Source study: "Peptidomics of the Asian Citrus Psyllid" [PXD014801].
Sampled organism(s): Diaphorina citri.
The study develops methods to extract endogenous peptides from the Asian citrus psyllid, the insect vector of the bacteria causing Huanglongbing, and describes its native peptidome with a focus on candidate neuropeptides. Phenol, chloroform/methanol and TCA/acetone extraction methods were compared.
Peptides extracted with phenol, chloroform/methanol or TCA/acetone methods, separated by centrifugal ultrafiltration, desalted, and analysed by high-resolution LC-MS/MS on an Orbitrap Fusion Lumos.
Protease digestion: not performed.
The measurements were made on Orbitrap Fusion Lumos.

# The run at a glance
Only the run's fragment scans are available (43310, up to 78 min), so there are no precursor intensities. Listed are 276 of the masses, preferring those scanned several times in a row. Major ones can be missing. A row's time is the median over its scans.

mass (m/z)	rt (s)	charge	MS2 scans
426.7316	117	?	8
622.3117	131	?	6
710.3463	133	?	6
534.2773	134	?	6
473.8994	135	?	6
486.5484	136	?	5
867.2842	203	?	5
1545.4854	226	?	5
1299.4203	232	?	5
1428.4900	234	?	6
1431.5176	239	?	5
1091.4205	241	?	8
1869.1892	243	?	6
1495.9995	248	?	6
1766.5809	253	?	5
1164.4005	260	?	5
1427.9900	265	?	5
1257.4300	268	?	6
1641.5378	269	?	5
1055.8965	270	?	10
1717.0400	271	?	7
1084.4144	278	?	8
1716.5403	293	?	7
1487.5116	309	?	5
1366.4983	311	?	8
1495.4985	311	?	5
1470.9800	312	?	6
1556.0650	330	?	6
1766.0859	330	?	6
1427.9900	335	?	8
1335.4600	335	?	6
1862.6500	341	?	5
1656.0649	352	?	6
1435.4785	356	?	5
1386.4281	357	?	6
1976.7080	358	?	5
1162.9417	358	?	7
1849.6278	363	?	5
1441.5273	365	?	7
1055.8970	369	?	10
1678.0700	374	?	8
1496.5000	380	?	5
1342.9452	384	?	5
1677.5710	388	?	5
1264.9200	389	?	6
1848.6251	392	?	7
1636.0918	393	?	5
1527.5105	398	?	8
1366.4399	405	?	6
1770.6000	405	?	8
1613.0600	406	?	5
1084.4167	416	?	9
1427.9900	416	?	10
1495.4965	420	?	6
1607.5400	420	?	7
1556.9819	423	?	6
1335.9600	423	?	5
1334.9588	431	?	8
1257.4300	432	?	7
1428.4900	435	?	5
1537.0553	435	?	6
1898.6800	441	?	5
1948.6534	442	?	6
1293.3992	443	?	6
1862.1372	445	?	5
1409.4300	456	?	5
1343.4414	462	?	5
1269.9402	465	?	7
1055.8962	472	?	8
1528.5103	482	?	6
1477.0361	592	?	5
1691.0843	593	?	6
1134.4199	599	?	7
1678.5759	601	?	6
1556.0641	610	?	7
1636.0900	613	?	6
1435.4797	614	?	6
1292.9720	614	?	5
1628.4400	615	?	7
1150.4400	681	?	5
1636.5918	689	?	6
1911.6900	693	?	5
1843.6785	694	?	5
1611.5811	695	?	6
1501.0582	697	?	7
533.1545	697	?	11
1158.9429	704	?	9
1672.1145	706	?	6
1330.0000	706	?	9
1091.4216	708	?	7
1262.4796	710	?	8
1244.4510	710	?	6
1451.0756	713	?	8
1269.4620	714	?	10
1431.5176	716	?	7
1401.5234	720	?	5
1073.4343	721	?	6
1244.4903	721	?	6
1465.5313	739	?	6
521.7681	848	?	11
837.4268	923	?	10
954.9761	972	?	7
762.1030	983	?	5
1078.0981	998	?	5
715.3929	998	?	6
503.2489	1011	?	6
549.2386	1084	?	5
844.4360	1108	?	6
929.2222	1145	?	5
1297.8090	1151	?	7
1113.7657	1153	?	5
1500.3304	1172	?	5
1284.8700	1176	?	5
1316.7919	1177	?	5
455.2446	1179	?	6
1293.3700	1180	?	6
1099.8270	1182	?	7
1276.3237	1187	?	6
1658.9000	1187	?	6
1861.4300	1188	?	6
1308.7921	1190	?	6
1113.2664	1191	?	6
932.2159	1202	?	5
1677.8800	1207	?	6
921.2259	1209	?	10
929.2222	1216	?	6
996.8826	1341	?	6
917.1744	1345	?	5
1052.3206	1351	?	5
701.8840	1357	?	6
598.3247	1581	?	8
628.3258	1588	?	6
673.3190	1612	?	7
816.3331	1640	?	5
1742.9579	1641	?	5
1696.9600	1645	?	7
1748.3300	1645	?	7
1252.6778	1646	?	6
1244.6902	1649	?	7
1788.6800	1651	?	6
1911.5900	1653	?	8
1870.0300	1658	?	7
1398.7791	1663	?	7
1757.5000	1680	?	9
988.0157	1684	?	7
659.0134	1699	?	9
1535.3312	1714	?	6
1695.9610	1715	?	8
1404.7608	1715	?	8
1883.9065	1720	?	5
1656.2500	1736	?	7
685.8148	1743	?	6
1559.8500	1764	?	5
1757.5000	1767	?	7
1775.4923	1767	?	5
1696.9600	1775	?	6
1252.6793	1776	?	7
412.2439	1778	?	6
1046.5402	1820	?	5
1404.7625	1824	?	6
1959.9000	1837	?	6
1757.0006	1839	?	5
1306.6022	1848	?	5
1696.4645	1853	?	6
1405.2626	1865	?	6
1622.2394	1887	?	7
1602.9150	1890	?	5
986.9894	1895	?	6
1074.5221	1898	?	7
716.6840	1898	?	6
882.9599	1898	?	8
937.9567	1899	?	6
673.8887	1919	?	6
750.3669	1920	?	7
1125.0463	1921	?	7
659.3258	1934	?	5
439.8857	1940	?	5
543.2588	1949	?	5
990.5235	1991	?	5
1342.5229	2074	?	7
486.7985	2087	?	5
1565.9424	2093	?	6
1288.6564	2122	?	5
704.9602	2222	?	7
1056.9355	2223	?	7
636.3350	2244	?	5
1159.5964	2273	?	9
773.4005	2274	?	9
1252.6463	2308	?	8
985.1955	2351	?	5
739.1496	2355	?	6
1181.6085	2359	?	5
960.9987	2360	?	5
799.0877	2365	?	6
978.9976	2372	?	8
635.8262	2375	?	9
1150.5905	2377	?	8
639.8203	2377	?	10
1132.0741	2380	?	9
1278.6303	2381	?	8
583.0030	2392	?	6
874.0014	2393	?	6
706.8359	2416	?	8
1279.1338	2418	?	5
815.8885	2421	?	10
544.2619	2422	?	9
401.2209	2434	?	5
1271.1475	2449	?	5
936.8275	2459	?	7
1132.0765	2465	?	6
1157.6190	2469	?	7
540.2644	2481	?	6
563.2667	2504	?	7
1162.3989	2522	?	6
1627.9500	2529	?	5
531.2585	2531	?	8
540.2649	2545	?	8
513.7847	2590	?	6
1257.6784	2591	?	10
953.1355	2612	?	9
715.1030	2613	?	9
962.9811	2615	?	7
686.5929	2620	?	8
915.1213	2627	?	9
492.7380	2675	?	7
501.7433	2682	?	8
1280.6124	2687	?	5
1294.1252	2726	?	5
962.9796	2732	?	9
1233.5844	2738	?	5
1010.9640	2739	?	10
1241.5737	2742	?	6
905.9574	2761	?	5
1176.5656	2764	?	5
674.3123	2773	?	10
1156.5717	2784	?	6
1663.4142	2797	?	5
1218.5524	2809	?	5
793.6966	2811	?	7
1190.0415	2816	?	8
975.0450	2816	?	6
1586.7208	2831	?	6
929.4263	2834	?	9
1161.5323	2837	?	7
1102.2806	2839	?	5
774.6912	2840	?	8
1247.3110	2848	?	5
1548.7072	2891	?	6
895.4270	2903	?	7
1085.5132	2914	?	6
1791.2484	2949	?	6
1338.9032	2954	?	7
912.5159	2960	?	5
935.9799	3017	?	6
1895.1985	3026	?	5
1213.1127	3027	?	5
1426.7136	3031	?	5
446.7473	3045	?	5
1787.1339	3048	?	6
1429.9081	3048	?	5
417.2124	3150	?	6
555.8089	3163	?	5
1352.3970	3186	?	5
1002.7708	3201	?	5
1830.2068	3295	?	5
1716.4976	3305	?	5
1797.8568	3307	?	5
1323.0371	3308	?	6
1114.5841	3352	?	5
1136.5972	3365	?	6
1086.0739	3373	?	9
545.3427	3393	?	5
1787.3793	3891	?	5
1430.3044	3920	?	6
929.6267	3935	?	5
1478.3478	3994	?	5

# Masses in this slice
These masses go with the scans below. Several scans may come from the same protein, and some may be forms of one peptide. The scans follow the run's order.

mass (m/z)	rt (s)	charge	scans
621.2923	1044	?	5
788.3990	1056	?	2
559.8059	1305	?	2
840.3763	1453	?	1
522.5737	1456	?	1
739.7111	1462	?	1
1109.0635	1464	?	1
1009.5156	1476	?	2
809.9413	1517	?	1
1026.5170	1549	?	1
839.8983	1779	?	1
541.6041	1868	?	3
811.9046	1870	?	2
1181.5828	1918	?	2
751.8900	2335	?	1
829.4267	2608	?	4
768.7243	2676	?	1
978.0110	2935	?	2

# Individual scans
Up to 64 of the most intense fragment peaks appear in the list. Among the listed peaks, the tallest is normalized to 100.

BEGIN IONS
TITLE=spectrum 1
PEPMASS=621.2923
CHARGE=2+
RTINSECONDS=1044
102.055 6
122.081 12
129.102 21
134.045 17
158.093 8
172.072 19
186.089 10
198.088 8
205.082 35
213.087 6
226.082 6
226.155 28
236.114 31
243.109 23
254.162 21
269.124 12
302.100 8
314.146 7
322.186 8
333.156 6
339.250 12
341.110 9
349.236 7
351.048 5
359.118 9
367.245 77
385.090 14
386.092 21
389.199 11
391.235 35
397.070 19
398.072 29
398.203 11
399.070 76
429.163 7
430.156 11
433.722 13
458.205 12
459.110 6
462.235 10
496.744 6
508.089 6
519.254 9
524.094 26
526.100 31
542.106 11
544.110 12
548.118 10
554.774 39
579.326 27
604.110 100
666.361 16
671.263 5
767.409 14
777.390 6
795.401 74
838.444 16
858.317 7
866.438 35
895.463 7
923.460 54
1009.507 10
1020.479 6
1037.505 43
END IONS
First choice: RPIPDSEAGNAD
Estimated confidence: 99%
Next best: nothing close
Peak labels: y1 at 134.045 | y2 at 205.082 | b2 at 254.162 | b3 at 367.245 | b5 at 579.326 | b6 at 666.361 | b7 at 795.401 | b7^2 at 398.203 | b8 at 866.438 | b8^2 at 433.722 | b9 at 923.460 | b9^2 at 462.235 | b10 at 1037.505 | b10^2 at 519.254 | b11^2 at 554.774 | y3-17 at 302.100 | y4-17 at 359.118 | y5-17 at 430.156 | y9-17 at 858.317 | b3-18 at 349.236 | b7-18 at 777.390 | b7-18^2 at 389.199 | b10-17 at 1020.479 | a3 at 339.250 | a7 at 767.409 | a8 at 838.444 | a9 at 895.463 | a10 at 1009.507 | int(NA-28) at 158.093 | int(GN) at 172.072 | int(NA) at 186.089 | int(PD) at 213.087 | int(AGN) at 243.109 | int(AGNA) at 314.146 | int(PDSE) at 429.163 | Imm-E at 102.055

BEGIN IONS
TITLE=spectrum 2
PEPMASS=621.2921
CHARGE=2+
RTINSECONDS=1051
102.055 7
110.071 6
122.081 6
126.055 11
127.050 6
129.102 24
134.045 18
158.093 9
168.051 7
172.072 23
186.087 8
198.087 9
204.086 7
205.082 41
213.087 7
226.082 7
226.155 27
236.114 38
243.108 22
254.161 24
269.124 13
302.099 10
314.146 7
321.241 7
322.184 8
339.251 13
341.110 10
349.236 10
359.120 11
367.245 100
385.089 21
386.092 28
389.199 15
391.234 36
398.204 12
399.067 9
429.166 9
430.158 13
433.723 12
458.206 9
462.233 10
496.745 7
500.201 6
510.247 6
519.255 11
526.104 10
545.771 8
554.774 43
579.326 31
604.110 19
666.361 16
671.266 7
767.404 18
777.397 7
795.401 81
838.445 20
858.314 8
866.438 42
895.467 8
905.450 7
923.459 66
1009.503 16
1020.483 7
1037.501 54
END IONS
The same precursor as scan 1 and at about the same time. Shared peaks include that scan's b8^2, b9, b9^2, b10, b10^2, b11^2, y1 and y2.
First choice: RPIPDSEAGNAD
Estimated confidence: 99%
Next best: nothing close
Peak labels: y1 at 134.045 | y2 at 205.082 | b2 at 254.161 | b3 at 367.245 | b5 at 579.326 | b6 at 666.361 | b7 at 795.401 | b7^2 at 398.204 | b8 at 866.438 | b8^2 at 433.723 | b9 at 923.459 | b9^2 at 462.233 | b10 at 1037.501 | b10^2 at 519.255 | b11^2 at 554.774 | y3-17 at 302.099 | y4-17 at 359.120 | y5-17 at 430.158 | y9-17 at 858.314 | b3-18 at 349.236 | b7-18 at 777.397 | b7-18^2 at 389.199 | b9-18 at 905.450 | b10-17 at 1020.483 | b10-18^2 at 510.247 | b11-18^2 at 545.771 | a3 at 339.251 | a7 at 767.404 | a8 at 838.445 | a9 at 895.467 | a10 at 1009.503 | int(NA-28) at 158.093 | int(GN) at 172.072 | int(NA) at 186.087 | int(PD) at 213.087 | int(AGN) at 243.108 | int(AGNA) at 314.146 | int(PDSEA) at 500.201 | Imm-E at 102.055

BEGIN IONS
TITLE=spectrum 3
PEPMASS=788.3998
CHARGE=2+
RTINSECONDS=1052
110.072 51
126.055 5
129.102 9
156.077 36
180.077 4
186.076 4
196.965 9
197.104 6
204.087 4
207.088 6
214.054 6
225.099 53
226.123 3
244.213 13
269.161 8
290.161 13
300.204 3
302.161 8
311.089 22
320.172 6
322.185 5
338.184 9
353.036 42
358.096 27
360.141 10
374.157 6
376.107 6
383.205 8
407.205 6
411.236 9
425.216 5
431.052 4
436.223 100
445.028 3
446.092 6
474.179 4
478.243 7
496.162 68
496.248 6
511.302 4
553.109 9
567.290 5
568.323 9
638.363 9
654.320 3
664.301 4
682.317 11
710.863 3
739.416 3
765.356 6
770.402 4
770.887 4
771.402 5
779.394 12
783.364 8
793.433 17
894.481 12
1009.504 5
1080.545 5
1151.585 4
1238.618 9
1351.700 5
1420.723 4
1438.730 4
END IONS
First choice: HSISAADTPQGKNLH
Estimated confidence: 99%
Next best: nothing close
Peak labels: y1 at 156.077 | y2 at 269.161 | y3 at 383.205 | y4 at 511.302 | y5 at 568.323 | y7 at 793.433 | y8 at 894.481 | y9 at 1009.504 | y10 at 1080.545 | y11 at 1151.585 | y12 at 1238.618 | y13 at 1351.700 | y14 at 1438.730 | b2 at 225.099 | b3 at 338.184 | b4 at 425.216 | b5 at 496.248 | b6 at 567.290 | b7 at 682.317 | b8 at 783.364 | b13^2 at 654.320 | b14 at 1420.723 | b14^2 at 710.863 | b2-18 at 207.088 | b3-18 at 320.172 | b4-18 at 407.205 | b5-18 at 478.243 | b7-18 at 664.301 | b8-18 at 765.356 | a2 at 197.104 | p-18^2 at 779.394 | int(PQGK) at 411.236 | int(PQGKNL) at 638.363 | Imm-H at 110.072

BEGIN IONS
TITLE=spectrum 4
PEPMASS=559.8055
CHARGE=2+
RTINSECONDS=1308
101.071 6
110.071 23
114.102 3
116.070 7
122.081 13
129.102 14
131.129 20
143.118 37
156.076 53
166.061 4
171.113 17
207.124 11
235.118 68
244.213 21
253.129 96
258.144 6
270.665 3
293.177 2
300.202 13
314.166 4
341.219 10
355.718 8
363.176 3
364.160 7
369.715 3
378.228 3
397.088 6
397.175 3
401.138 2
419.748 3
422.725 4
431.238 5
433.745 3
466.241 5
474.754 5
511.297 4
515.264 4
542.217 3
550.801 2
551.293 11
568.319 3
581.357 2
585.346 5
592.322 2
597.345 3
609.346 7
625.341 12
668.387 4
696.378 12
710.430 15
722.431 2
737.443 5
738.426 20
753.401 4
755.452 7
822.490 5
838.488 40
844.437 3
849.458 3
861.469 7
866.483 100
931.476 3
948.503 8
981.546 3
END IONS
First choice: GISPRNIQPH
Estimated confidence: 90%
Next best: nothing close
Peak labels: y1 at 156.076 | y2 at 253.129 | y7 at 861.469 | y7^2 at 431.238 | y8 at 948.503 | y8^2 at 474.754 | b2 at 171.113 | b3 at 258.144 | b5 at 511.297 | b6 at 625.341 | b7 at 738.426 | b7^2 at 369.715 | b8 at 866.483 | b8^2 at 433.745 | y2-18 at 235.118 | y3-18 at 363.176 | y3-17 at 364.160 | y7-17 at 844.437 | y7-17^2 at 422.725 | y8-17 at 931.476 | y8-17^2 at 466.241 | b8-17 at 849.458 | a2 at 143.118 | a6 at 597.345 | a7 at 710.430 | a8 at 838.488 | p-18^2 at 550.801 | p-17^2 at 551.293 | int(PRNIQ) at 609.346 | Imm-Q at 101.071 | Imm-H at 110.071

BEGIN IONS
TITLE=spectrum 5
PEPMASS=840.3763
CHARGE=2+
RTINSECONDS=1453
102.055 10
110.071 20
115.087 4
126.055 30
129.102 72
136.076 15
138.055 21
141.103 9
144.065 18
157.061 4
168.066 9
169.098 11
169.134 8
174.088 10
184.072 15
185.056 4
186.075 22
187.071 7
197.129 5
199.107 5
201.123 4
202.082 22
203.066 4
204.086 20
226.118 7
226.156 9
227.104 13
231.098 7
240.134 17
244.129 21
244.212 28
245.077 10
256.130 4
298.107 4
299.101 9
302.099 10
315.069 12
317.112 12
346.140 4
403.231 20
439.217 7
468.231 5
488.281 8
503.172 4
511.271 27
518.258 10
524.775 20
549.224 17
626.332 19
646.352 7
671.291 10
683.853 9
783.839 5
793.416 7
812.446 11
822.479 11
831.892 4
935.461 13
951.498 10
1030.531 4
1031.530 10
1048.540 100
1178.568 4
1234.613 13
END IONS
First choice: NSDEGEPGTFKDRDI
Estimated confidence: 99%
Next best: nothing close
Peak labels: y3 at 403.231 | y4 at 518.258 | y5 at 646.352 | y6 at 793.416 | y8 at 951.498 | y9 at 1048.540 | y9^2 at 524.775 | y11 at 1234.613 | b2 at 202.082 | b3 at 317.112 | b5 at 503.172 | y7-17^2 at 439.217 | y9-18 at 1030.531 | y9-17 at 1031.530 | b2-18 at 184.072 | b2-17 at 185.056 | b3-18 at 299.101 | a2 at 174.088 | int(PGT) at 256.130 | int(DEG) at 302.099 | Imm-E at 102.055

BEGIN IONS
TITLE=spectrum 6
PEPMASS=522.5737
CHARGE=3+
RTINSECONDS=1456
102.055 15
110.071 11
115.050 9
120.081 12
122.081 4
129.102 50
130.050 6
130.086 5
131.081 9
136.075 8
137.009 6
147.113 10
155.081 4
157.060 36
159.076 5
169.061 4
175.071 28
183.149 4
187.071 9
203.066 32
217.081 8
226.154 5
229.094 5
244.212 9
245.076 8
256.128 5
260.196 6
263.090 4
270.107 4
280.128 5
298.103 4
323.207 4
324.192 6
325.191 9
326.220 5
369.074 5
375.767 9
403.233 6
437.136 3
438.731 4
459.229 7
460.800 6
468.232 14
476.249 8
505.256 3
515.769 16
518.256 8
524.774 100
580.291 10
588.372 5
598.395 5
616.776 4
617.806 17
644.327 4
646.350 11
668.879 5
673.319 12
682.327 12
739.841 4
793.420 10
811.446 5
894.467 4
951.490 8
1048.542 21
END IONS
Relative to scan 5, the neutral mass is about 114.04 Da lighter. The peaks in common include that scan's y3, y4, y5, y6, y8, y9 and y9^2. Moved by the same mass: that scan's b3 to 203.066 (b2 here).
First choice: SDEGEPGTFKDRDI
Estimated confidence: 99%
Next best: nothing close
Peak labels: y3 at 403.233 | y4 at 518.256 | y5 at 646.350 | y6 at 793.420 | y7 at 894.467 | y8 at 951.490 | y8^2 at 476.249 | y9 at 1048.542 | y9^2 at 524.774 | y11^2 at 617.806 | y12^2 at 682.327 | y13^2 at 739.841 | b2 at 203.066 | y7-18^2 at 438.731 | y9-18^2 at 515.769 | y10-18^2 at 580.291 | y12-18^2 at 673.319 | a2 at 175.071 | int(GT-28) at 131.081 | int(PG) at 155.081 | int(GT) at 159.076 | int(EG-18) at 169.061 | int(EG) at 187.071 | int(DE-28) at 217.081 | int(DE) at 245.076 | int(PGT) at 256.128 | Imm-E at 102.055 | Imm-F at 120.081

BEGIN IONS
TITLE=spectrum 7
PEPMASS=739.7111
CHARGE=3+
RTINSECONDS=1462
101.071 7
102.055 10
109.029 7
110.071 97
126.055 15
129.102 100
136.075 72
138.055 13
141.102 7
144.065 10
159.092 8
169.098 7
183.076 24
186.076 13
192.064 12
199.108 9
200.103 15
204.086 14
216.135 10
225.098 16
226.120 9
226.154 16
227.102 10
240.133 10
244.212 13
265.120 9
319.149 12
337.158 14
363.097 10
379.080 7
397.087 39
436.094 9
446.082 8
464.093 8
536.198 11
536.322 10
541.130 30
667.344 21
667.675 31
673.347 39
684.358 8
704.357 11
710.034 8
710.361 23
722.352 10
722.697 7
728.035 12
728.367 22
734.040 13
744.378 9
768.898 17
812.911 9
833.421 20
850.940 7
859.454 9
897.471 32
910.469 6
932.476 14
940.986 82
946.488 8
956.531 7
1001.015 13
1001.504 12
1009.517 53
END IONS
First choice: AQHSKEFYNRKYRDVLY
Estimated confidence: 90%
Next best: nothing close
Peak labels: y7 at 956.531 | y11^2 at 768.898 | y12^2 at 833.421 | y13^2 at 897.471 | y14^2 at 940.986 | y15^2 at 1009.517 | y15^3 at 673.347 | b2 at 200.103 | b3 at 337.158 | y14-17^2 at 932.476 | y15-17^2 at 1001.015 | b2-17 at 183.076 | b3-18 at 319.149 | b4-17^2 at 204.086 | p-17^3 at 734.040 | int(SK) at 216.135 | int(HS) at 225.098 | Imm-Q at 101.071 | Imm-E at 102.055 | Imm-H at 110.071 | Imm-Y at 136.075

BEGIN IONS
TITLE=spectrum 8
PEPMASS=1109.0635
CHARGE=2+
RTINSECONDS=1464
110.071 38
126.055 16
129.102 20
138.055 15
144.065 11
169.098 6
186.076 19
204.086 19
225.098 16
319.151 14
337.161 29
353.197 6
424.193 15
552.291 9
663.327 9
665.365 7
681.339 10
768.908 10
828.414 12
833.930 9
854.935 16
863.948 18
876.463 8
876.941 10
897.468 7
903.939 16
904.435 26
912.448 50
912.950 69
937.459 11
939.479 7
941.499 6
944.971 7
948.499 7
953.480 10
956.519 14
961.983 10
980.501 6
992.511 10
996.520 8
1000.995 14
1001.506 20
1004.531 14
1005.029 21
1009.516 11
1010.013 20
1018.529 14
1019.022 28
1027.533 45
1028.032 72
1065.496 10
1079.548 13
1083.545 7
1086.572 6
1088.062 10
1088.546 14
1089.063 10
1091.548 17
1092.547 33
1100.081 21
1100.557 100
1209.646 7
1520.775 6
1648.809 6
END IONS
Same neutral mass as scan 7, at another charge and at about the same time. Recurring here: that scan's b3, y7, y11^2, y13^2 and y15^2.
First choice: AQHSKEFYNRKYRDVLY
Estimated confidence: 99%
Next best: nothing close
Peak labels: y5 at 665.365 | y7 at 956.519 | y11^2 at 768.908 | y13^2 at 897.468 | y15^2 at 1009.516 | b3 at 337.161 | b4 at 424.193 | b5 at 552.291 | b6 at 681.339 | b13^2 at 854.935 | b14^2 at 912.448 | b15^2 at 961.983 | b16^2 at 1018.529 | y7-17 at 939.479 | y9-17 at 1209.646 | y12-17 at 1648.809 | y15-17^2 at 1000.995 | b3-18 at 319.151 | b6-18 at 663.327 | b14-17^2 at 903.939 | b15-17^2 at 953.480 | b16-17^2 at 1010.013 | p-17^2 at 1100.557 | int(HS) at 225.098 | Imm-H at 110.071 | b14-17^2 iso1 at 904.435 | b14^2 iso1 at 912.950 | b16^2 iso1 at 1019.022

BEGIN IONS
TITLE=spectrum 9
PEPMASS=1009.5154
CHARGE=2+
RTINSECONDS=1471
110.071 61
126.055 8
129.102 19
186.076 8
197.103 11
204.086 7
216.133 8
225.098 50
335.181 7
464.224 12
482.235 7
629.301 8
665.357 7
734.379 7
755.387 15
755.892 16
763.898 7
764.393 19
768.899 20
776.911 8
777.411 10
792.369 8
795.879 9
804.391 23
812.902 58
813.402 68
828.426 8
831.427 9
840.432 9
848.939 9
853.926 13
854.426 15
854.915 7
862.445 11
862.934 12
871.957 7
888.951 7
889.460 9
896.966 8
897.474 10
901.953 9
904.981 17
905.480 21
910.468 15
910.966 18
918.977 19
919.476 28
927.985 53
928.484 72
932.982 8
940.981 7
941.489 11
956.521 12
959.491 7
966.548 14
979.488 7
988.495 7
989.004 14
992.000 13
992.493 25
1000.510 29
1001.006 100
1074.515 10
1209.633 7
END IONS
Relative to scan 7, the neutral mass is about 199.10 Da lighter. Shared peaks include scan 7's y7, y11^2, y13^2 and y14^2.
First choice: HSKEFYNRKYRDVLY
Estimated confidence: 99%
Next best: nothing close
Peak labels: y5 at 665.357 | y6 at 828.426 | y7 at 956.521 | y11^2 at 768.899 | y13^2 at 897.474 | y14^2 at 940.981 | b2 at 225.098 | b4 at 482.235 | b5 at 629.301 | b6 at 792.369 | b11^2 at 755.387 | b12^2 at 812.902 | b13^2 at 862.445 | b14^2 at 918.977 | y9-17 at 1209.633 | y13-17^2 at 888.951 | b3-18 at 335.181 | b4-18 at 464.224 | b12-17^2 at 804.391 | b13-17^2 at 853.926 | b14-17^2 at 910.468 | a2 at 197.103 | p-18^2 at 1000.510 | p-17^2 at 1001.006 | int(SK) at 216.133 | Imm-H at 110.071 | b11^2 iso1 at 755.892 | b12^2 iso1 at 813.402 | b13-17^2 iso1 at 854.426 | y13-17^2 iso1 at 889.460 | b14-17^2 iso1 at 910.966 | b14^2 iso1 at 919.476 | y14^2 iso1 at 941.489

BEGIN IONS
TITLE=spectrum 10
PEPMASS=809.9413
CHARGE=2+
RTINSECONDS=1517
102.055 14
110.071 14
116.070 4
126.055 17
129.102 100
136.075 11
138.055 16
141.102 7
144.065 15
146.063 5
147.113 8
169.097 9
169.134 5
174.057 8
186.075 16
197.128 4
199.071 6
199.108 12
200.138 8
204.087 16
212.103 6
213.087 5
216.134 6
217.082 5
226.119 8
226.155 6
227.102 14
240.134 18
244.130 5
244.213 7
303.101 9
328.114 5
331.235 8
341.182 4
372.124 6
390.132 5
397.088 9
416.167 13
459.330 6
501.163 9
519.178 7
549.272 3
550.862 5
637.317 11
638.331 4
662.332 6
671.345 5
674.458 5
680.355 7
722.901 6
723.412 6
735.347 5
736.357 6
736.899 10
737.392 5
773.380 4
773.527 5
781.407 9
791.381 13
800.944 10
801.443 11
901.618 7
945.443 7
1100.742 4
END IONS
First choice: (ac)-MESEAQKVSKKALK
Estimated confidence: 99%
Next best: nothing close
Peak labels: y1 at 147.113 | y3 at 331.235 | y4 at 459.330 | y6 at 674.458 | y7 at 773.527 | y8 at 901.618 | y10^2 at 550.862 | y13^2 at 723.412 | b1 at 174.057 | b2 at 303.101 | b3 at 390.132 | b4 at 519.178 | b8 at 945.443 | b12^2 at 680.355 | b13^2 at 736.899 | y1-18 at 129.102 | b3-18 at 372.124 | b4-18 at 501.163 | b12-18^2 at 671.345 | a1 at 146.063 | p-18^2 at 800.944 | p-17^2 at 801.443 | Imm-E at 102.055

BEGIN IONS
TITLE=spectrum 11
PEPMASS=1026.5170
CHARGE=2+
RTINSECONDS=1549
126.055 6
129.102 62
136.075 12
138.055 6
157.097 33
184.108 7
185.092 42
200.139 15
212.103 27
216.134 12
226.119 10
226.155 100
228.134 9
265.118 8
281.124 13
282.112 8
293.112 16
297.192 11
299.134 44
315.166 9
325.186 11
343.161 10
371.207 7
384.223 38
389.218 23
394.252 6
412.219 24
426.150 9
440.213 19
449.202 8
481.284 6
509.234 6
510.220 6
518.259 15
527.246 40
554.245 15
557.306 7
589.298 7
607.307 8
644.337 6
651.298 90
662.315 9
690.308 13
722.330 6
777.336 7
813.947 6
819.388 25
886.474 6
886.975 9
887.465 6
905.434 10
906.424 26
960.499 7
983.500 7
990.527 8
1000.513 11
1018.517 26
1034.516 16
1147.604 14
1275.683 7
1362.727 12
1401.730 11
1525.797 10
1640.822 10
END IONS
First choice: SPNIDYSKIKSPAPKYED
Estimated confidence: 99%
Next best: nothing close
Peak labels: y3 at 426.150 | y4 at 554.245 | y5 at 651.298 | y6 at 722.330 | y7 at 819.388 | y8 at 906.424 | y9 at 1034.516 | y10 at 1147.604 | y11 at 1275.683 | y12 at 1362.727 | y13 at 1525.797 | y14 at 1640.822 | b2 at 185.092 | b3 at 299.134 | b4 at 412.219 | b5 at 527.246 | b6 at 690.308 | b7 at 777.336 | b8 at 905.434 | b9 at 1018.517 | b13 at 1401.730 | b15^2 at 813.947 | b3-18 at 281.124 | b5-18 at 509.234 | b5-17 at 510.220 | b9-18 at 1000.513 | b16-18^2 at 886.474 | a2 at 157.097 | a4 at 384.223 | a6 at 662.315 | a9 at 990.527 | int(PN-28) at 184.108 | int(NI-28) at 200.139 | int(PN) at 212.103 | int(SK) at 216.134 | int(PK) at 226.155 | int(NI) at 228.134 | int(YE-28) at 265.118 | int(YE) at 293.112 | int(APK) at 297.192 | int(PNI) at 325.186 | int(NID) at 343.161 | int(PKY) at 389.218 | int(PNID) at 440.213 | int(PKYE) at 518.259 | int(PAPKY) at 557.306 | Imm-Y at 136.075 | b16-18^2 iso1 at 886.975

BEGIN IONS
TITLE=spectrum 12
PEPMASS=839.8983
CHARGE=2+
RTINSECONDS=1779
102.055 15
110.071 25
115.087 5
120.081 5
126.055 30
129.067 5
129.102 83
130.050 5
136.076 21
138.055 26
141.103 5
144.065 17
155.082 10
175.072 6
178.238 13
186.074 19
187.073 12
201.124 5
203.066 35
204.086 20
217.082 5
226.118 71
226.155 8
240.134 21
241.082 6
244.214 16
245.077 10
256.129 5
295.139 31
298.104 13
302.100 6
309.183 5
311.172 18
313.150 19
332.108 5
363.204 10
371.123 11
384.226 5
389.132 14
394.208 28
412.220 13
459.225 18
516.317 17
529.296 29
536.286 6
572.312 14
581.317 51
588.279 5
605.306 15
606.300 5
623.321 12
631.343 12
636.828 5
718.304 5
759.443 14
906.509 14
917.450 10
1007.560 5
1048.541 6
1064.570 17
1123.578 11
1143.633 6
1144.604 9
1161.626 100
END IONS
Relative to scan 6, the neutral mass is about 113.08 Da heavier. Shared peaks include that scan's b2. Shifted by that mass: scan 6's y3 to 516.317 (y4 here), y4 to 631.343 (y5 here), y5 to 759.443 (y6 here), y6 to 906.509 (y7 here), y7 to 1007.560 (y8 here).
First choice: SDEGEPGTFKDRDIL
Estimated confidence: 99%
Next best: nothing close
Peak labels: y4 at 516.317 | y5 at 631.343 | y6 at 759.443 | y7 at 906.509 | y8 at 1007.560 | y9 at 1064.570 | y10 at 1161.626 | y10^2 at 581.317 | b2 at 203.066 | b3 at 332.108 | b4 at 389.132 | y10-18 at 1143.633 | y10-17 at 1144.604 | y10-18^2 at 572.312 | y11-18^2 at 636.828 | b4-18 at 371.123 | a2 at 175.072 | int(PGT) at 256.129 | int(DEG) at 302.100 | Imm-E at 102.055 | Imm-F at 120.081

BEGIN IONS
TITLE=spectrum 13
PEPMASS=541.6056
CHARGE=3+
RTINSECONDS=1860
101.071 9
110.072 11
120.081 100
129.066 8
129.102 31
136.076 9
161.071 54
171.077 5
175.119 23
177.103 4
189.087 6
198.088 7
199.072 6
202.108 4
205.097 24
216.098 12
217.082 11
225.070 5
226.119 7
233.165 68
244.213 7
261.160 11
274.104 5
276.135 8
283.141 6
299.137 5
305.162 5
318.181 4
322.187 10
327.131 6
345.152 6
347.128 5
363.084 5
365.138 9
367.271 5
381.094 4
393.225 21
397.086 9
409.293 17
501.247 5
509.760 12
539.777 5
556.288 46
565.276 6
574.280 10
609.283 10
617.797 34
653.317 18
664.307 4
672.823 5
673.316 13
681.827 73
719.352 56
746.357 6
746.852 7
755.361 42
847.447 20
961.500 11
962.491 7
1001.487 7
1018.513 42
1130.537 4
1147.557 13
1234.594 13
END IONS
First choice: IFGASEGNKYYAFR
Estimated confidence: 99%
Next best: nothing close
Peak labels: y1 at 175.119 | y2 at 322.187 | y3 at 393.225 | y4 at 556.288 | y5 at 719.352 | y6 at 847.447 | y8 at 1018.513 | y8^2 at 509.760 | y9 at 1147.557 | y9^2 at 574.280 | y10 at 1234.594 | y10^2 at 617.797 | y11^2 at 653.317 | y12^2 at 681.827 | y13^2 at 755.361 | b2 at 261.160 | b3 at 318.181 | y2-17 at 305.162 | y8-17 at 1001.487 | y8-17^2 at 501.247 | y9-17 at 1130.537 | y9-18^2 at 565.276 | y10-17^2 at 609.283 | y12-18^2 at 672.823 | y12-17^2 at 673.316 | y13-18^2 at 746.357 | y13-17^2 at 746.852 | a2 at 233.165 | int(GA-28) at 101.071 | int(GA) at 129.066 | int(FG-28) at 177.103 | int(SE-28) at 189.087 | int(GAS-18) at 198.088 | int(SE-18) at 199.072 | int(FG) at 205.097 | int(GAS) at 216.098 | int(SE) at 217.082 | int(SEG) at 274.104 | int(FGA) at 276.135 | Imm-F at 120.081 | Imm-Y at 136.076

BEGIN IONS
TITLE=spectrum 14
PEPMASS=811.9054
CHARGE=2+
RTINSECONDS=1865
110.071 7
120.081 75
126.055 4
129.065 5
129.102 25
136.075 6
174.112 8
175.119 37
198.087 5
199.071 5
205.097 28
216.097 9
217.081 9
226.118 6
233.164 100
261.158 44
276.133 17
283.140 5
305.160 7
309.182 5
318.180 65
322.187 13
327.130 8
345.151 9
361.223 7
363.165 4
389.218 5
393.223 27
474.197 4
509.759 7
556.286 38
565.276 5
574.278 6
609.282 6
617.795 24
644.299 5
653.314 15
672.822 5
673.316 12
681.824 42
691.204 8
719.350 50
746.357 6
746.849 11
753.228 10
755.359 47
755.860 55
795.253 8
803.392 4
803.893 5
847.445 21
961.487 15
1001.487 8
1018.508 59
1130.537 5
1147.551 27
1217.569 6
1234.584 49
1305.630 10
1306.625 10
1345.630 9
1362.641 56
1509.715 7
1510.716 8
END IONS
The same neutral mass as scan 13, in a different charge state and at about the same time. Recurring here: scan 13's y8^2, y9, y9^2, y10, y10^2, y11^2, y12^2 and y13^2.
First choice: IFGASEGNKYYAFR
Estimated confidence: 99%
Next best: nothing close
Peak labels: y1 at 175.119 | y2 at 322.187 | y3 at 393.223 | y4 at 556.286 | y5 at 719.350 | y6 at 847.445 | y7 at 961.487 | y8 at 1018.508 | y8^2 at 509.759 | y9 at 1147.551 | y9^2 at 574.278 | y10 at 1234.584 | y10^2 at 617.795 | y11 at 1305.630 | y11^2 at 653.314 | y12 at 1362.641 | y12^2 at 681.824 | y13 at 1509.715 | y13^2 at 755.359 | b2 at 261.158 | b3 at 318.180 | b4 at 389.218 | y2-17 at 305.160 | y8-17 at 1001.487 | y9-18^2 at 565.276 | y10-17^2 at 609.282 | y12-18^2 at 672.822 | y12-17^2 at 673.316 | y13-18^2 at 746.357 | y13-17^2 at 746.849 | b7-18 at 644.299 | a2 at 233.164 | a4 at 361.223 | p-17^2 at 803.392 | int(GA) at 129.065 | int(GAS-18) at 198.087 | int(SE-18) at 199.071 | int(FG) at 205.097 | int(GAS) at 216.097 | int(SE) at 217.081 | int(FGA) at 276.133 | int(YY) at 327.130 | int(FGAS) at 363.165 | Imm-F at 120.081 | Imm-Y at 136.075 | y13^2 iso1 at 755.860 | p-17^2 iso1 at 803.893 | y11 iso1 at 1306.625 | y13 iso1 at 1510.716

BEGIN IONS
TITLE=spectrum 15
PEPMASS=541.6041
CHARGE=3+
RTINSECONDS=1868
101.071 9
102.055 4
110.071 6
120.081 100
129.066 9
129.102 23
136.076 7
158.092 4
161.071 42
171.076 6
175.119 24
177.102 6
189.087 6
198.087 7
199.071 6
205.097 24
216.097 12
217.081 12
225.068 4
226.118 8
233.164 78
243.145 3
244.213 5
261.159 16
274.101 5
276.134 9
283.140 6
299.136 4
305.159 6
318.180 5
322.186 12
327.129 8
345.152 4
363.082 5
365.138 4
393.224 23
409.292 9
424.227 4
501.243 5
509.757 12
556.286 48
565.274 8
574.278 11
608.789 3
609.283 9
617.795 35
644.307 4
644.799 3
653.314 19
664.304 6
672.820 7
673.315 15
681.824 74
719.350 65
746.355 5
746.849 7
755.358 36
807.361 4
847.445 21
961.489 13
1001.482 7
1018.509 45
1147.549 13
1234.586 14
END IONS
The same precursor as scan 13 and at about the same time. The peaks in common include scan 13's y8^2, y9, y9^2, y10, y10^2, y11^2, y12^2 and y13^2.
First choice: IFGASEGNKYYAFR
Estimated confidence: 99%
Next best: nothing close
Peak labels: y1 at 175.119 | y2 at 322.186 | y3 at 393.224 | y4 at 556.286 | y5 at 719.350 | y6 at 847.445 | y6^2 at 424.227 | y7 at 961.489 | y8 at 1018.509 | y8^2 at 509.757 | y9 at 1147.549 | y9^2 at 574.278 | y10 at 1234.586 | y10^2 at 617.795 | y11^2 at 653.314 | y12^2 at 681.824 | y13^2 at 755.358 | b2 at 261.159 | b3 at 318.180 | y1-17 at 158.092 | y2-17 at 305.159 | y8-17 at 1001.482 | y8-17^2 at 501.243 | y9-18^2 at 565.274 | y10-18^2 at 608.789 | y10-17^2 at 609.283 | y11-17^2 at 644.799 | y12-18^2 at 672.820 | y12-17^2 at 673.315 | y13-18^2 at 746.355 | y13-17^2 at 746.849 | b7-18 at 644.307 | a2 at 233.164 | int(GA-28) at 101.071 | int(GA) at 129.066 | int(FG-28) at 177.102 | int(SE-28) at 189.087 | int(GAS-18) at 198.087 | int(SE-18) at 199.071 | int(FG) at 205.097 | int(GAS) at 216.097 | int(SE) at 217.081 | int(NK) at 243.145 | int(SEG) at 274.101 | int(FGA) at 276.134 | Imm-E at 102.055 | Imm-F at 120.081 | Imm-Y at 136.076

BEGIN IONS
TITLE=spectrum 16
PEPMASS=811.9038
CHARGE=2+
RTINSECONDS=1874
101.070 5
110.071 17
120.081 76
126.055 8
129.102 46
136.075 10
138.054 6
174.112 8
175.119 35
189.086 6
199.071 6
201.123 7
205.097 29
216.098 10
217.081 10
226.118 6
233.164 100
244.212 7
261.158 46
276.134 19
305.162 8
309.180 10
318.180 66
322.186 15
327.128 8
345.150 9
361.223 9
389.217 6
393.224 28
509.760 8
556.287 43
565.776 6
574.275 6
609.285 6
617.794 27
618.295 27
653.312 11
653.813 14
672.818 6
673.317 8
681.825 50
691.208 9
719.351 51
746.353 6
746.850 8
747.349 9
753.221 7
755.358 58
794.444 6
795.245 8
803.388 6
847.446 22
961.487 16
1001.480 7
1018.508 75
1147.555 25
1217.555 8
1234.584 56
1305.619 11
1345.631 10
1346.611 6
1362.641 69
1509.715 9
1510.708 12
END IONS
Same neutral mass as scan 13, in a different charge state and at about the same time. Shared peaks include scan 13's y8^2, y9, y9^2, y10, y10^2, y11^2, y12^2 and y13^2.
First choice: IFGASEGNKYYAFR
Estimated confidence: 99%
Next best: nothing close
Peak labels: y1 at 175.119 | y2 at 322.186 | y3 at 393.224 | y4 at 556.287 | y5 at 719.351 | y6 at 847.446 | y7 at 961.487 | y8 at 1018.508 | y8^2 at 509.760 | y9 at 1147.555 | y9^2 at 574.275 | y10 at 1234.584 | y10^2 at 617.794 | y11 at 1305.619 | y11^2 at 653.312 | y12 at 1362.641 | y12^2 at 681.825 | y13 at 1509.715 | y13^2 at 755.358 | b2 at 261.158 | b3 at 318.180 | b4 at 389.217 | y2-17 at 305.162 | y8-17 at 1001.480 | y10-17 at 1217.555 | y10-17^2 at 609.285 | y12-18^2 at 672.818 | y12-17^2 at 673.317 | y13-18^2 at 746.353 | y13-17^2 at 746.850 | a2 at 233.164 | a4 at 361.223 | p-17^2 at 803.388 | int(SE-28) at 189.086 | int(SE-18) at 199.071 | int(FG) at 205.097 | int(GAS) at 216.098 | int(SE) at 217.081 | int(FGA) at 276.134 | Imm-F at 120.081 | Imm-Y at 136.075 | y10^2 iso1 at 618.295 | y11^2 iso1 at 653.813 | y13-17^2 iso1 at 747.349 | y13 iso1 at 1510.708

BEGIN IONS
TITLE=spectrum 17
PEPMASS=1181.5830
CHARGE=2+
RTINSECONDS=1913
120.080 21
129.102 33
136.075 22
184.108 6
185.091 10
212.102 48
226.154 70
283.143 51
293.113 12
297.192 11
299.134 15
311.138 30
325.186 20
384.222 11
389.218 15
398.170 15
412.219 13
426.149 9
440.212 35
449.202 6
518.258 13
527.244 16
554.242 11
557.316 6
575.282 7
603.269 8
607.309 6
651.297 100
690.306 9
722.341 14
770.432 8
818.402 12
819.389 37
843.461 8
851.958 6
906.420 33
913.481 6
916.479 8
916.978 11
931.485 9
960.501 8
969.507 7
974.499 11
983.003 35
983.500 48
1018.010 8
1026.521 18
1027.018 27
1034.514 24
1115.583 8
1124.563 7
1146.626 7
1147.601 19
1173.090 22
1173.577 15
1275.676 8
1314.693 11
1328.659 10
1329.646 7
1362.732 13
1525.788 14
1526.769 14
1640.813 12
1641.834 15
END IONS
Compared with scan 11, the neutral mass is about 310.13 Da heavier. Recurring here: that scan's y5, y7, y8, y9, y10, y11, y12 and y13. Moved by the same mass: scan 11's b4 to 722.341 (b6 here), b9 to 1328.659 (b11 here).
First choice: FYSPNIDYSKIKSPAPKYED
Estimated confidence: 99%
Next best: nothing close
Peak labels: y3 at 426.149 | y4 at 554.242 | y5 at 651.297 | y7 at 819.389 | y8 at 906.420 | y9 at 1034.514 | y10 at 1147.601 | y11 at 1275.676 | y12 at 1362.732 | y13 at 1525.788 | y17^2 at 983.003 | y18^2 at 1026.521 | b2 at 311.138 | b3 at 398.170 | b6 at 722.341 | b11 at 1328.659 | b14 at 1640.813 | y17-17^2 at 974.499 | y18-17^2 at 1018.010 | b13-17 at 1526.769 | b17-17^2 at 960.501 | a2 at 283.143 | p-17^2 at 1173.090 | int(PN-28) at 184.108 | int(SP) at 185.091 | int(PN) at 212.102 | int(PK) at 226.154 | int(YE) at 293.113 | int(APK) at 297.192 | int(SPN) at 299.134 | int(PNI) at 325.186 | int(KSPA) at 384.222 | int(PKY) at 389.218 | int(SPNI) at 412.219 | int(PNID) at 440.212 | int(PKYE) at 518.258 | int(PNIDYS) at 690.306 | Imm-F at 120.080 | Imm-Y at 136.075 | y17^2 iso1 at 983.500 | y18^2 iso1 at 1027.018

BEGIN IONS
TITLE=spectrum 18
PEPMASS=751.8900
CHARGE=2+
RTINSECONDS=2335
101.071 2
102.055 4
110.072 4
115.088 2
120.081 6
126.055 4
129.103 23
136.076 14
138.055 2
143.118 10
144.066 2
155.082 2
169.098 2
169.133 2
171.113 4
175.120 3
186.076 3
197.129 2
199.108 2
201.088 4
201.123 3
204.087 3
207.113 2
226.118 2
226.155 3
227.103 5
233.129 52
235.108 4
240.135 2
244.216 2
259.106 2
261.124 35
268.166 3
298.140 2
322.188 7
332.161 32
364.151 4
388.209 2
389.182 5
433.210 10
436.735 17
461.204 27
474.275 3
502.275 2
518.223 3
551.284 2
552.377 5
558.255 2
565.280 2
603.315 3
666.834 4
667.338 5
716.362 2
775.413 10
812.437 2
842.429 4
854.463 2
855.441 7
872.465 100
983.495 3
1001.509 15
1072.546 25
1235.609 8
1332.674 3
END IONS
First choice: GIPYAEPPLNEFR
Estimated confidence: 99%
Next best: nothing close
Peak labels: y1 at 175.120 | y2 at 322.188 | y4 at 565.280 | y6 at 775.413 | y6^2 at 388.209 | y7 at 872.465 | y7^2 at 436.735 | y8 at 1001.509 | y9 at 1072.546 | y10 at 1235.609 | y11 at 1332.674 | y11^2 at 666.834 | b2 at 171.113 | b3 at 268.166 | y7-17 at 855.441 | y8-18 at 983.495 | a2 at 143.118 | int(EP-28) at 199.108 | int(AE) at 201.088 | int(YA-28) at 207.113 | int(EP) at 227.103 | int(PY-28) at 233.129 | int(YA) at 235.108 | int(PY) at 261.124 | int(AEP) at 298.140 | int(PYA) at 332.161 | int(YAE) at 364.151 | int(PYAE) at 461.204 | int(PPLNE) at 551.284 | int(PYAEP) at 558.255 | Imm-E at 102.055 | Imm-F at 120.081 | Imm-Y at 136.076 | y11^2 iso1 at 667.338

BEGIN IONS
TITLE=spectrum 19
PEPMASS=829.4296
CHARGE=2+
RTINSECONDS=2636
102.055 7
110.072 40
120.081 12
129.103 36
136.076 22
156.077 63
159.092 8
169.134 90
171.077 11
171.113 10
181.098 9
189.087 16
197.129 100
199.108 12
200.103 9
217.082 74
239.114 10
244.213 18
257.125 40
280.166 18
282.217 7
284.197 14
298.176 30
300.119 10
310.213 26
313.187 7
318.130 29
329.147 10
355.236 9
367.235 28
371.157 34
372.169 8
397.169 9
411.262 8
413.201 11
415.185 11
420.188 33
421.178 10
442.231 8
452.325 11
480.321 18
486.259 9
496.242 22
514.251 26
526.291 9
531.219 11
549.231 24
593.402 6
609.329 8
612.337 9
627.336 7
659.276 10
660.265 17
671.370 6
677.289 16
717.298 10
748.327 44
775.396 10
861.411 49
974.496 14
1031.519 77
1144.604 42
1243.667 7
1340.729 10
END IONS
First choice: TDTPVIGILAQEYTH
Estimated confidence: 99%
Next best: nothing close
Peak labels: y1 at 156.077 | y2 at 257.125 | y3 at 420.188 | y4 at 549.231 | y5 at 677.289 | y6 at 748.327 | y7 at 861.411 | y8 at 974.496 | y9 at 1031.519 | y10 at 1144.604 | y11 at 1243.667 | y12 at 1340.729 | b2 at 217.082 | b3 at 318.130 | b4 at 415.185 | b5 at 514.251 | b6 at 627.336 | y2-18 at 239.114 | y4-18 at 531.219 | y5-18 at 659.276 | y5-17 at 660.265 | b3-18 at 300.119 | b4-18 at 397.169 | b5-18 at 496.242 | b6-18 at 609.329 | a2 at 189.087 | a5 at 486.259 | int(PV-28) at 169.134 | int(IG) at 171.113 | int(TP-18) at 181.098 | int(PV) at 197.129 | int(TP) at 199.108 | int(AQ) at 200.103 | int(TPV-18) at 280.166 | int(IGI) at 284.197 | int(TPV) at 298.176 | int(PVI) at 310.213 | int(LAQ) at 313.187 | int(AQE) at 329.147 | int(GILA) at 355.236 | int(PVIG) at 367.235 | int(TPVI) at 411.262 | int(DTPV) at 413.201 | int(LAQE) at 442.231 | int(PVIGI) at 480.321 | int(PVIGIL) at 593.402 | Imm-E at 102.055 | Imm-H at 110.072 | Imm-Y at 136.076

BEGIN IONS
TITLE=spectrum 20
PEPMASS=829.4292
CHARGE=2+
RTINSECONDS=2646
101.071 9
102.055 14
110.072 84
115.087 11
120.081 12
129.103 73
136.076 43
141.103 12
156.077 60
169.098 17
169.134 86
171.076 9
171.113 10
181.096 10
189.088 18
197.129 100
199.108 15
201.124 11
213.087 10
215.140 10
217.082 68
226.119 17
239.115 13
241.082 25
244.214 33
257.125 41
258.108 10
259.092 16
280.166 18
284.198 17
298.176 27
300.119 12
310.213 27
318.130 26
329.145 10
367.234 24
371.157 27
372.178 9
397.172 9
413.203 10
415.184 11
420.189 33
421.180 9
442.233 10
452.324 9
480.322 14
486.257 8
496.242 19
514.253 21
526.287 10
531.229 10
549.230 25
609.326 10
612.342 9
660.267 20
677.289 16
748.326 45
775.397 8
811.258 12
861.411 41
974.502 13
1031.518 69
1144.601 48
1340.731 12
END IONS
The same precursor as scan 19 and at about the same time. Recurring here: that scan's y4, y5, y6, y7, y8, y9, y10 and y12.
First choice: TDTPVIGILAQEYTH
Estimated confidence: 99%
Next best: nothing close
Peak labels: y1 at 156.077 | y2 at 257.125 | y3 at 420.189 | y4 at 549.230 | y5 at 677.289 | y6 at 748.326 | y7 at 861.411 | y8 at 974.502 | y9 at 1031.518 | y10 at 1144.601 | y12 at 1340.731 | b2 at 217.082 | b3 at 318.130 | b4 at 415.184 | b5 at 514.253 | y2-18 at 239.115 | y5-17 at 660.267 | b3-18 at 300.119 | b4-18 at 397.172 | b5-18 at 496.242 | b6-18 at 609.326 | a2 at 189.088 | a5 at 486.257 | int(PV-28) at 169.134 | int(IG) at 171.113 | int(TP-18) at 181.096 | int(PV) at 197.129 | int(TP) at 199.108 | int(QE) at 258.108 | int(TPV-18) at 280.166 | int(IGI) at 284.198 | int(TPV) at 298.176 | int(PVI) at 310.213 | int(AQE) at 329.145 | int(PVIG) at 367.234 | int(DTPV) at 413.203 | int(LAQE) at 442.233 | int(PVIGI) at 480.322 | Imm-Q at 101.071 | Imm-E at 102.055 | Imm-H at 110.072 | Imm-Y at 136.076

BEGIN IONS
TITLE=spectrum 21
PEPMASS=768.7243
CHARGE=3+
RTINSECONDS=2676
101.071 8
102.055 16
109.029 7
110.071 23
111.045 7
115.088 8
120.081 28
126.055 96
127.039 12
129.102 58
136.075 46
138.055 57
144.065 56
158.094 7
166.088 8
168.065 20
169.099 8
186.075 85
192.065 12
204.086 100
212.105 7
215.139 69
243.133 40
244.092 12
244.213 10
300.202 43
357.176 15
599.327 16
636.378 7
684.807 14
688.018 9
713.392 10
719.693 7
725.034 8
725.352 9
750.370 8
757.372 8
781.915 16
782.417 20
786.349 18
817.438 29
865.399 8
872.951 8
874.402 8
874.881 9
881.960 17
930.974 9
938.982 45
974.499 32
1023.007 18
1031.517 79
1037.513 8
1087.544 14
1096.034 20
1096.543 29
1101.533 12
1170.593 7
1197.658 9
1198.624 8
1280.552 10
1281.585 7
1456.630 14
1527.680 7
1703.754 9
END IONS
First choice: LENANEAHLDMFRRSGLALF
Estimated confidence: 99%
Next best: nothing close
Peak labels: y1 at 166.088 | y10 at 1197.658 | y10^2 at 599.327 | y12^2 at 713.392 | y13^2 at 781.915 | y14^2 at 817.438 | y15^2 at 881.960 | y16^2 at 938.982 | y17^2 at 974.499 | y18^2 at 1031.517 | y18^3 at 688.018 | y19^2 at 1096.034 | b2 at 243.133 | b3 at 357.176 | y15-18^2 at 872.951 | y18-17^2 at 1023.007 | y19-17^2 at 1087.544 | b12-17^2 at 684.807 | a2 at 215.139 | Imm-E at 102.055 | Imm-H at 110.071 | Imm-F at 120.081 | y13^2 iso1 at 782.417 | y19^2 iso1 at 1096.543

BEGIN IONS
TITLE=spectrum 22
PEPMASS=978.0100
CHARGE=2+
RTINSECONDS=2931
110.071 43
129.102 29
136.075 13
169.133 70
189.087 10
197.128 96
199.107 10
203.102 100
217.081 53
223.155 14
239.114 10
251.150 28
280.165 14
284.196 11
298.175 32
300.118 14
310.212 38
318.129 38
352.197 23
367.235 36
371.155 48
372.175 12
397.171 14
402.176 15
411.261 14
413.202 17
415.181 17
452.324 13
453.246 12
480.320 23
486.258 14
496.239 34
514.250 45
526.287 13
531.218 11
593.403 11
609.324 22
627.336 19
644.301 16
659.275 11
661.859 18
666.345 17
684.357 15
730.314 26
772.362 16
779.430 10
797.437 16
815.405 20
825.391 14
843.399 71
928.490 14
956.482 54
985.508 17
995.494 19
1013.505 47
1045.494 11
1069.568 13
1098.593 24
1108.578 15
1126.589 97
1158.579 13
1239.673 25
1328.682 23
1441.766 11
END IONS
Relative to scan 19, this peptide measures about 297.16 Da heavier. The peaks in common include that scan's b2, b3, b4, b5 and b6. Shifted by that mass: that scan's y1 to 453.246 (y4 here), y6 to 1045.494 (y9 here), y7 to 1158.579 (y10 here), y9 to 1328.682 (y12 here), y10 to 1441.766 (y13 here).
First choice: TDTPVIGILAQEYTHIPS
Estimated confidence: 99%
Next best: nothing close
Peak labels: y2 at 203.102 | y4 at 453.246 | y9 at 1045.494 | y10 at 1158.579 | y12 at 1328.682 | y13 at 1441.766 | b2 at 217.081 | b3 at 318.129 | b4 at 415.181 | b5 at 514.250 | b6 at 627.336 | b7 at 684.357 | b8 at 797.437 | y3-18 at 298.175 | b3-18 at 300.118 | b4-18 at 397.171 | b5-18 at 496.239 | b6-18 at 609.324 | b7-18 at 666.345 | b8-18 at 779.430 | a2 at 189.087 | a5 at 486.258 | int(IGI) at 284.196 | int(PVI) at 310.212 | int(THI) at 352.197 | int(PVIG) at 367.235 | int(YTH) at 402.176 | int(TPVI) at 411.261 | int(DTPV) at 413.202 | int(PVIGI) at 480.320 | int(EYTH) at 531.218 | int(PVIGIL) at 593.403 | Imm-H at 110.071 | Imm-Y at 136.075

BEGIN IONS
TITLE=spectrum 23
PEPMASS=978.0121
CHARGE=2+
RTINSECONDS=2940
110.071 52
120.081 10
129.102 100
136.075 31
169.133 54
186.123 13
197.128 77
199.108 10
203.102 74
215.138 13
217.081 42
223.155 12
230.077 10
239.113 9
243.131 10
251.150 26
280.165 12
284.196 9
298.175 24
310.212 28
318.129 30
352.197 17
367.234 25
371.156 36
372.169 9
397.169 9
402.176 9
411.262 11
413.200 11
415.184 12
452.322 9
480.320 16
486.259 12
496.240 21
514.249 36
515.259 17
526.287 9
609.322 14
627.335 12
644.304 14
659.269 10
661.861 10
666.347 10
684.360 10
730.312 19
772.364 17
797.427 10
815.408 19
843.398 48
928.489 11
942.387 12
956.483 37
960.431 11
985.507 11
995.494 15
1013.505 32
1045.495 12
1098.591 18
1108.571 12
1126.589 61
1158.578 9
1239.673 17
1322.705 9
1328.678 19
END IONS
The same precursor as scan 22 and at about the same time. The peaks in common include scan 22's b5, b6, b7, b8, y2, y9, y10 and y12.
First choice: TDTPVIGILAQEYTHIPS
Estimated confidence: 99%
Next best: nothing close
Peak labels: y2 at 203.102 | y9 at 1045.495 | y10 at 1158.578 | y12 at 1328.678 | b2 at 217.081 | b3 at 318.129 | b4 at 415.184 | b5 at 514.249 | b6 at 627.335 | b7 at 684.360 | b8 at 797.427 | y3-18 at 298.175 | b4-18 at 397.169 | b5-18 at 496.240 | b6-18 at 609.322 | b7-18 at 666.347 | a5 at 486.259 | int(IGI) at 284.196 | int(PVI) at 310.212 | int(THI) at 352.197 | int(PVIG) at 367.234 | int(YTH) at 402.176 | int(TPVI) at 411.262 | int(DTPV) at 413.200 | int(PVIGI) at 480.320 | int(YTHI) at 515.259 | Imm-H at 110.071 | Imm-Y at 136.075

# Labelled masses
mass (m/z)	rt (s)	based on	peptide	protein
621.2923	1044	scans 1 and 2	RPIPDSEAGNAD	Uncharacterized protein LOC108253008 (A0A1S4EHM6)
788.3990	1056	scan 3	HSISAADTPQGKNLH	Uncharacterized protein LOC103513319 (A0A1S3D806)
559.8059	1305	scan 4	GISPRNIQPH	-
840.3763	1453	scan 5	NSDEGEPGTFKDRDI	NADH dehydrogenase [ubiquinone] flavoprotein 1, mitochondrial (A0A1S3DHN8)
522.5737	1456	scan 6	SDEGEPGTFKDRDI	NADH dehydrogenase [ubiquinone] flavoprotein 1, mitochondrial (A0A1S3DHN8)
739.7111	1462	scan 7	AQHSKEFYNRKYRDVLY	Flightin-like (A0A3Q0JH59)
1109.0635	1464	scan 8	AQHSKEFYNRKYRDVLY	Flightin-like (A0A3Q0JH59)
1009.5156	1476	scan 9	HSKEFYNRKYRDVLY	Flightin-like (A0A3Q0JH59)
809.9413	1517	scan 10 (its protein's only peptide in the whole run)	(ac)-MESEAQKVSKKALK	Citrate transport protein (A0A3Q0ISB1) (rests on one peptide)
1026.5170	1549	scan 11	SPNIDYSKIKSPAPKYED	Putative mitochondrial NADH dehydrogenase (Ubiquinone) 1 alpha subcomplex (Q0PXZ1)
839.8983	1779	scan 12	SDEGEPGTFKDRDIL	NADH dehydrogenase [ubiquinone] flavoprotein 1, mitochondrial (A0A1S3DHN8)
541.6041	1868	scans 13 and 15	IFGASEGNKYYAFR	Carboxylesterase 1E (A0A3Q0IZK8)
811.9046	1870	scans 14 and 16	IFGASEGNKYYAFR	Carboxylesterase 1E (A0A3Q0IZK8)
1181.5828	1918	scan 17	FYSPNIDYSKIKSPAPKYED	Putative mitochondrial NADH dehydrogenase (Ubiquinone) 1 alpha subcomplex (Q0PXZ1)
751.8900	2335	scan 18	GIPYAEPPLNEFR	Carboxylesterase 1E (A0A3Q0IZK8)
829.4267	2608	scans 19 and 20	TDTPVIGILAQEYTH	folate gamma-glutamyl hydrolase (A0A3Q0IW23)
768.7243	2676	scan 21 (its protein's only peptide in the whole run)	LENANEAHLDMFRRSGLALF	Uncharacterized protein LOC113468995 (A0A3Q0J5E7) (rests on one peptide)
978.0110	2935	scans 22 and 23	TDTPVIGILAQEYTHIPS	folate gamma-glutamyl hydrolase (A0A3Q0IW23)

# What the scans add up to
- Scans 5, 6 and 12: 3 peptides of NADH dehydrogenase [ubiquinone] flavoprotein 1, mitochondrial (LOC103517927, A0A1S3DHN8). These scans cover residues 88-103 of its 431 residues.
- Scans 7, 8 and 9: 2 peptides of Flightin-like (LOC113472242, A0A3Q0JH59). These scans cover residues 111-127 of its 133 residues.
- Scans 11 and 17: 2 peptides of Putative mitochondrial NADH dehydrogenase (Ubiquinone) 1 alpha subcomplex (Q0PXZ1). These scans cover residues 65-84 of its 84 residues.
- Scans 13, 14, 15, 16 and 18: 2 peptides of Carboxylesterase 1E (LOC103512332, A0A3Q0IZK8). These scans cover residues 78-104 of its 826 residues.
- Scans 19, 20, 22 and 23: 2 peptides of folate gamma-glutamyl hydrolase (LOC103510655, A0A3Q0IW23). These scans cover residues 33-50 of its 484 residues.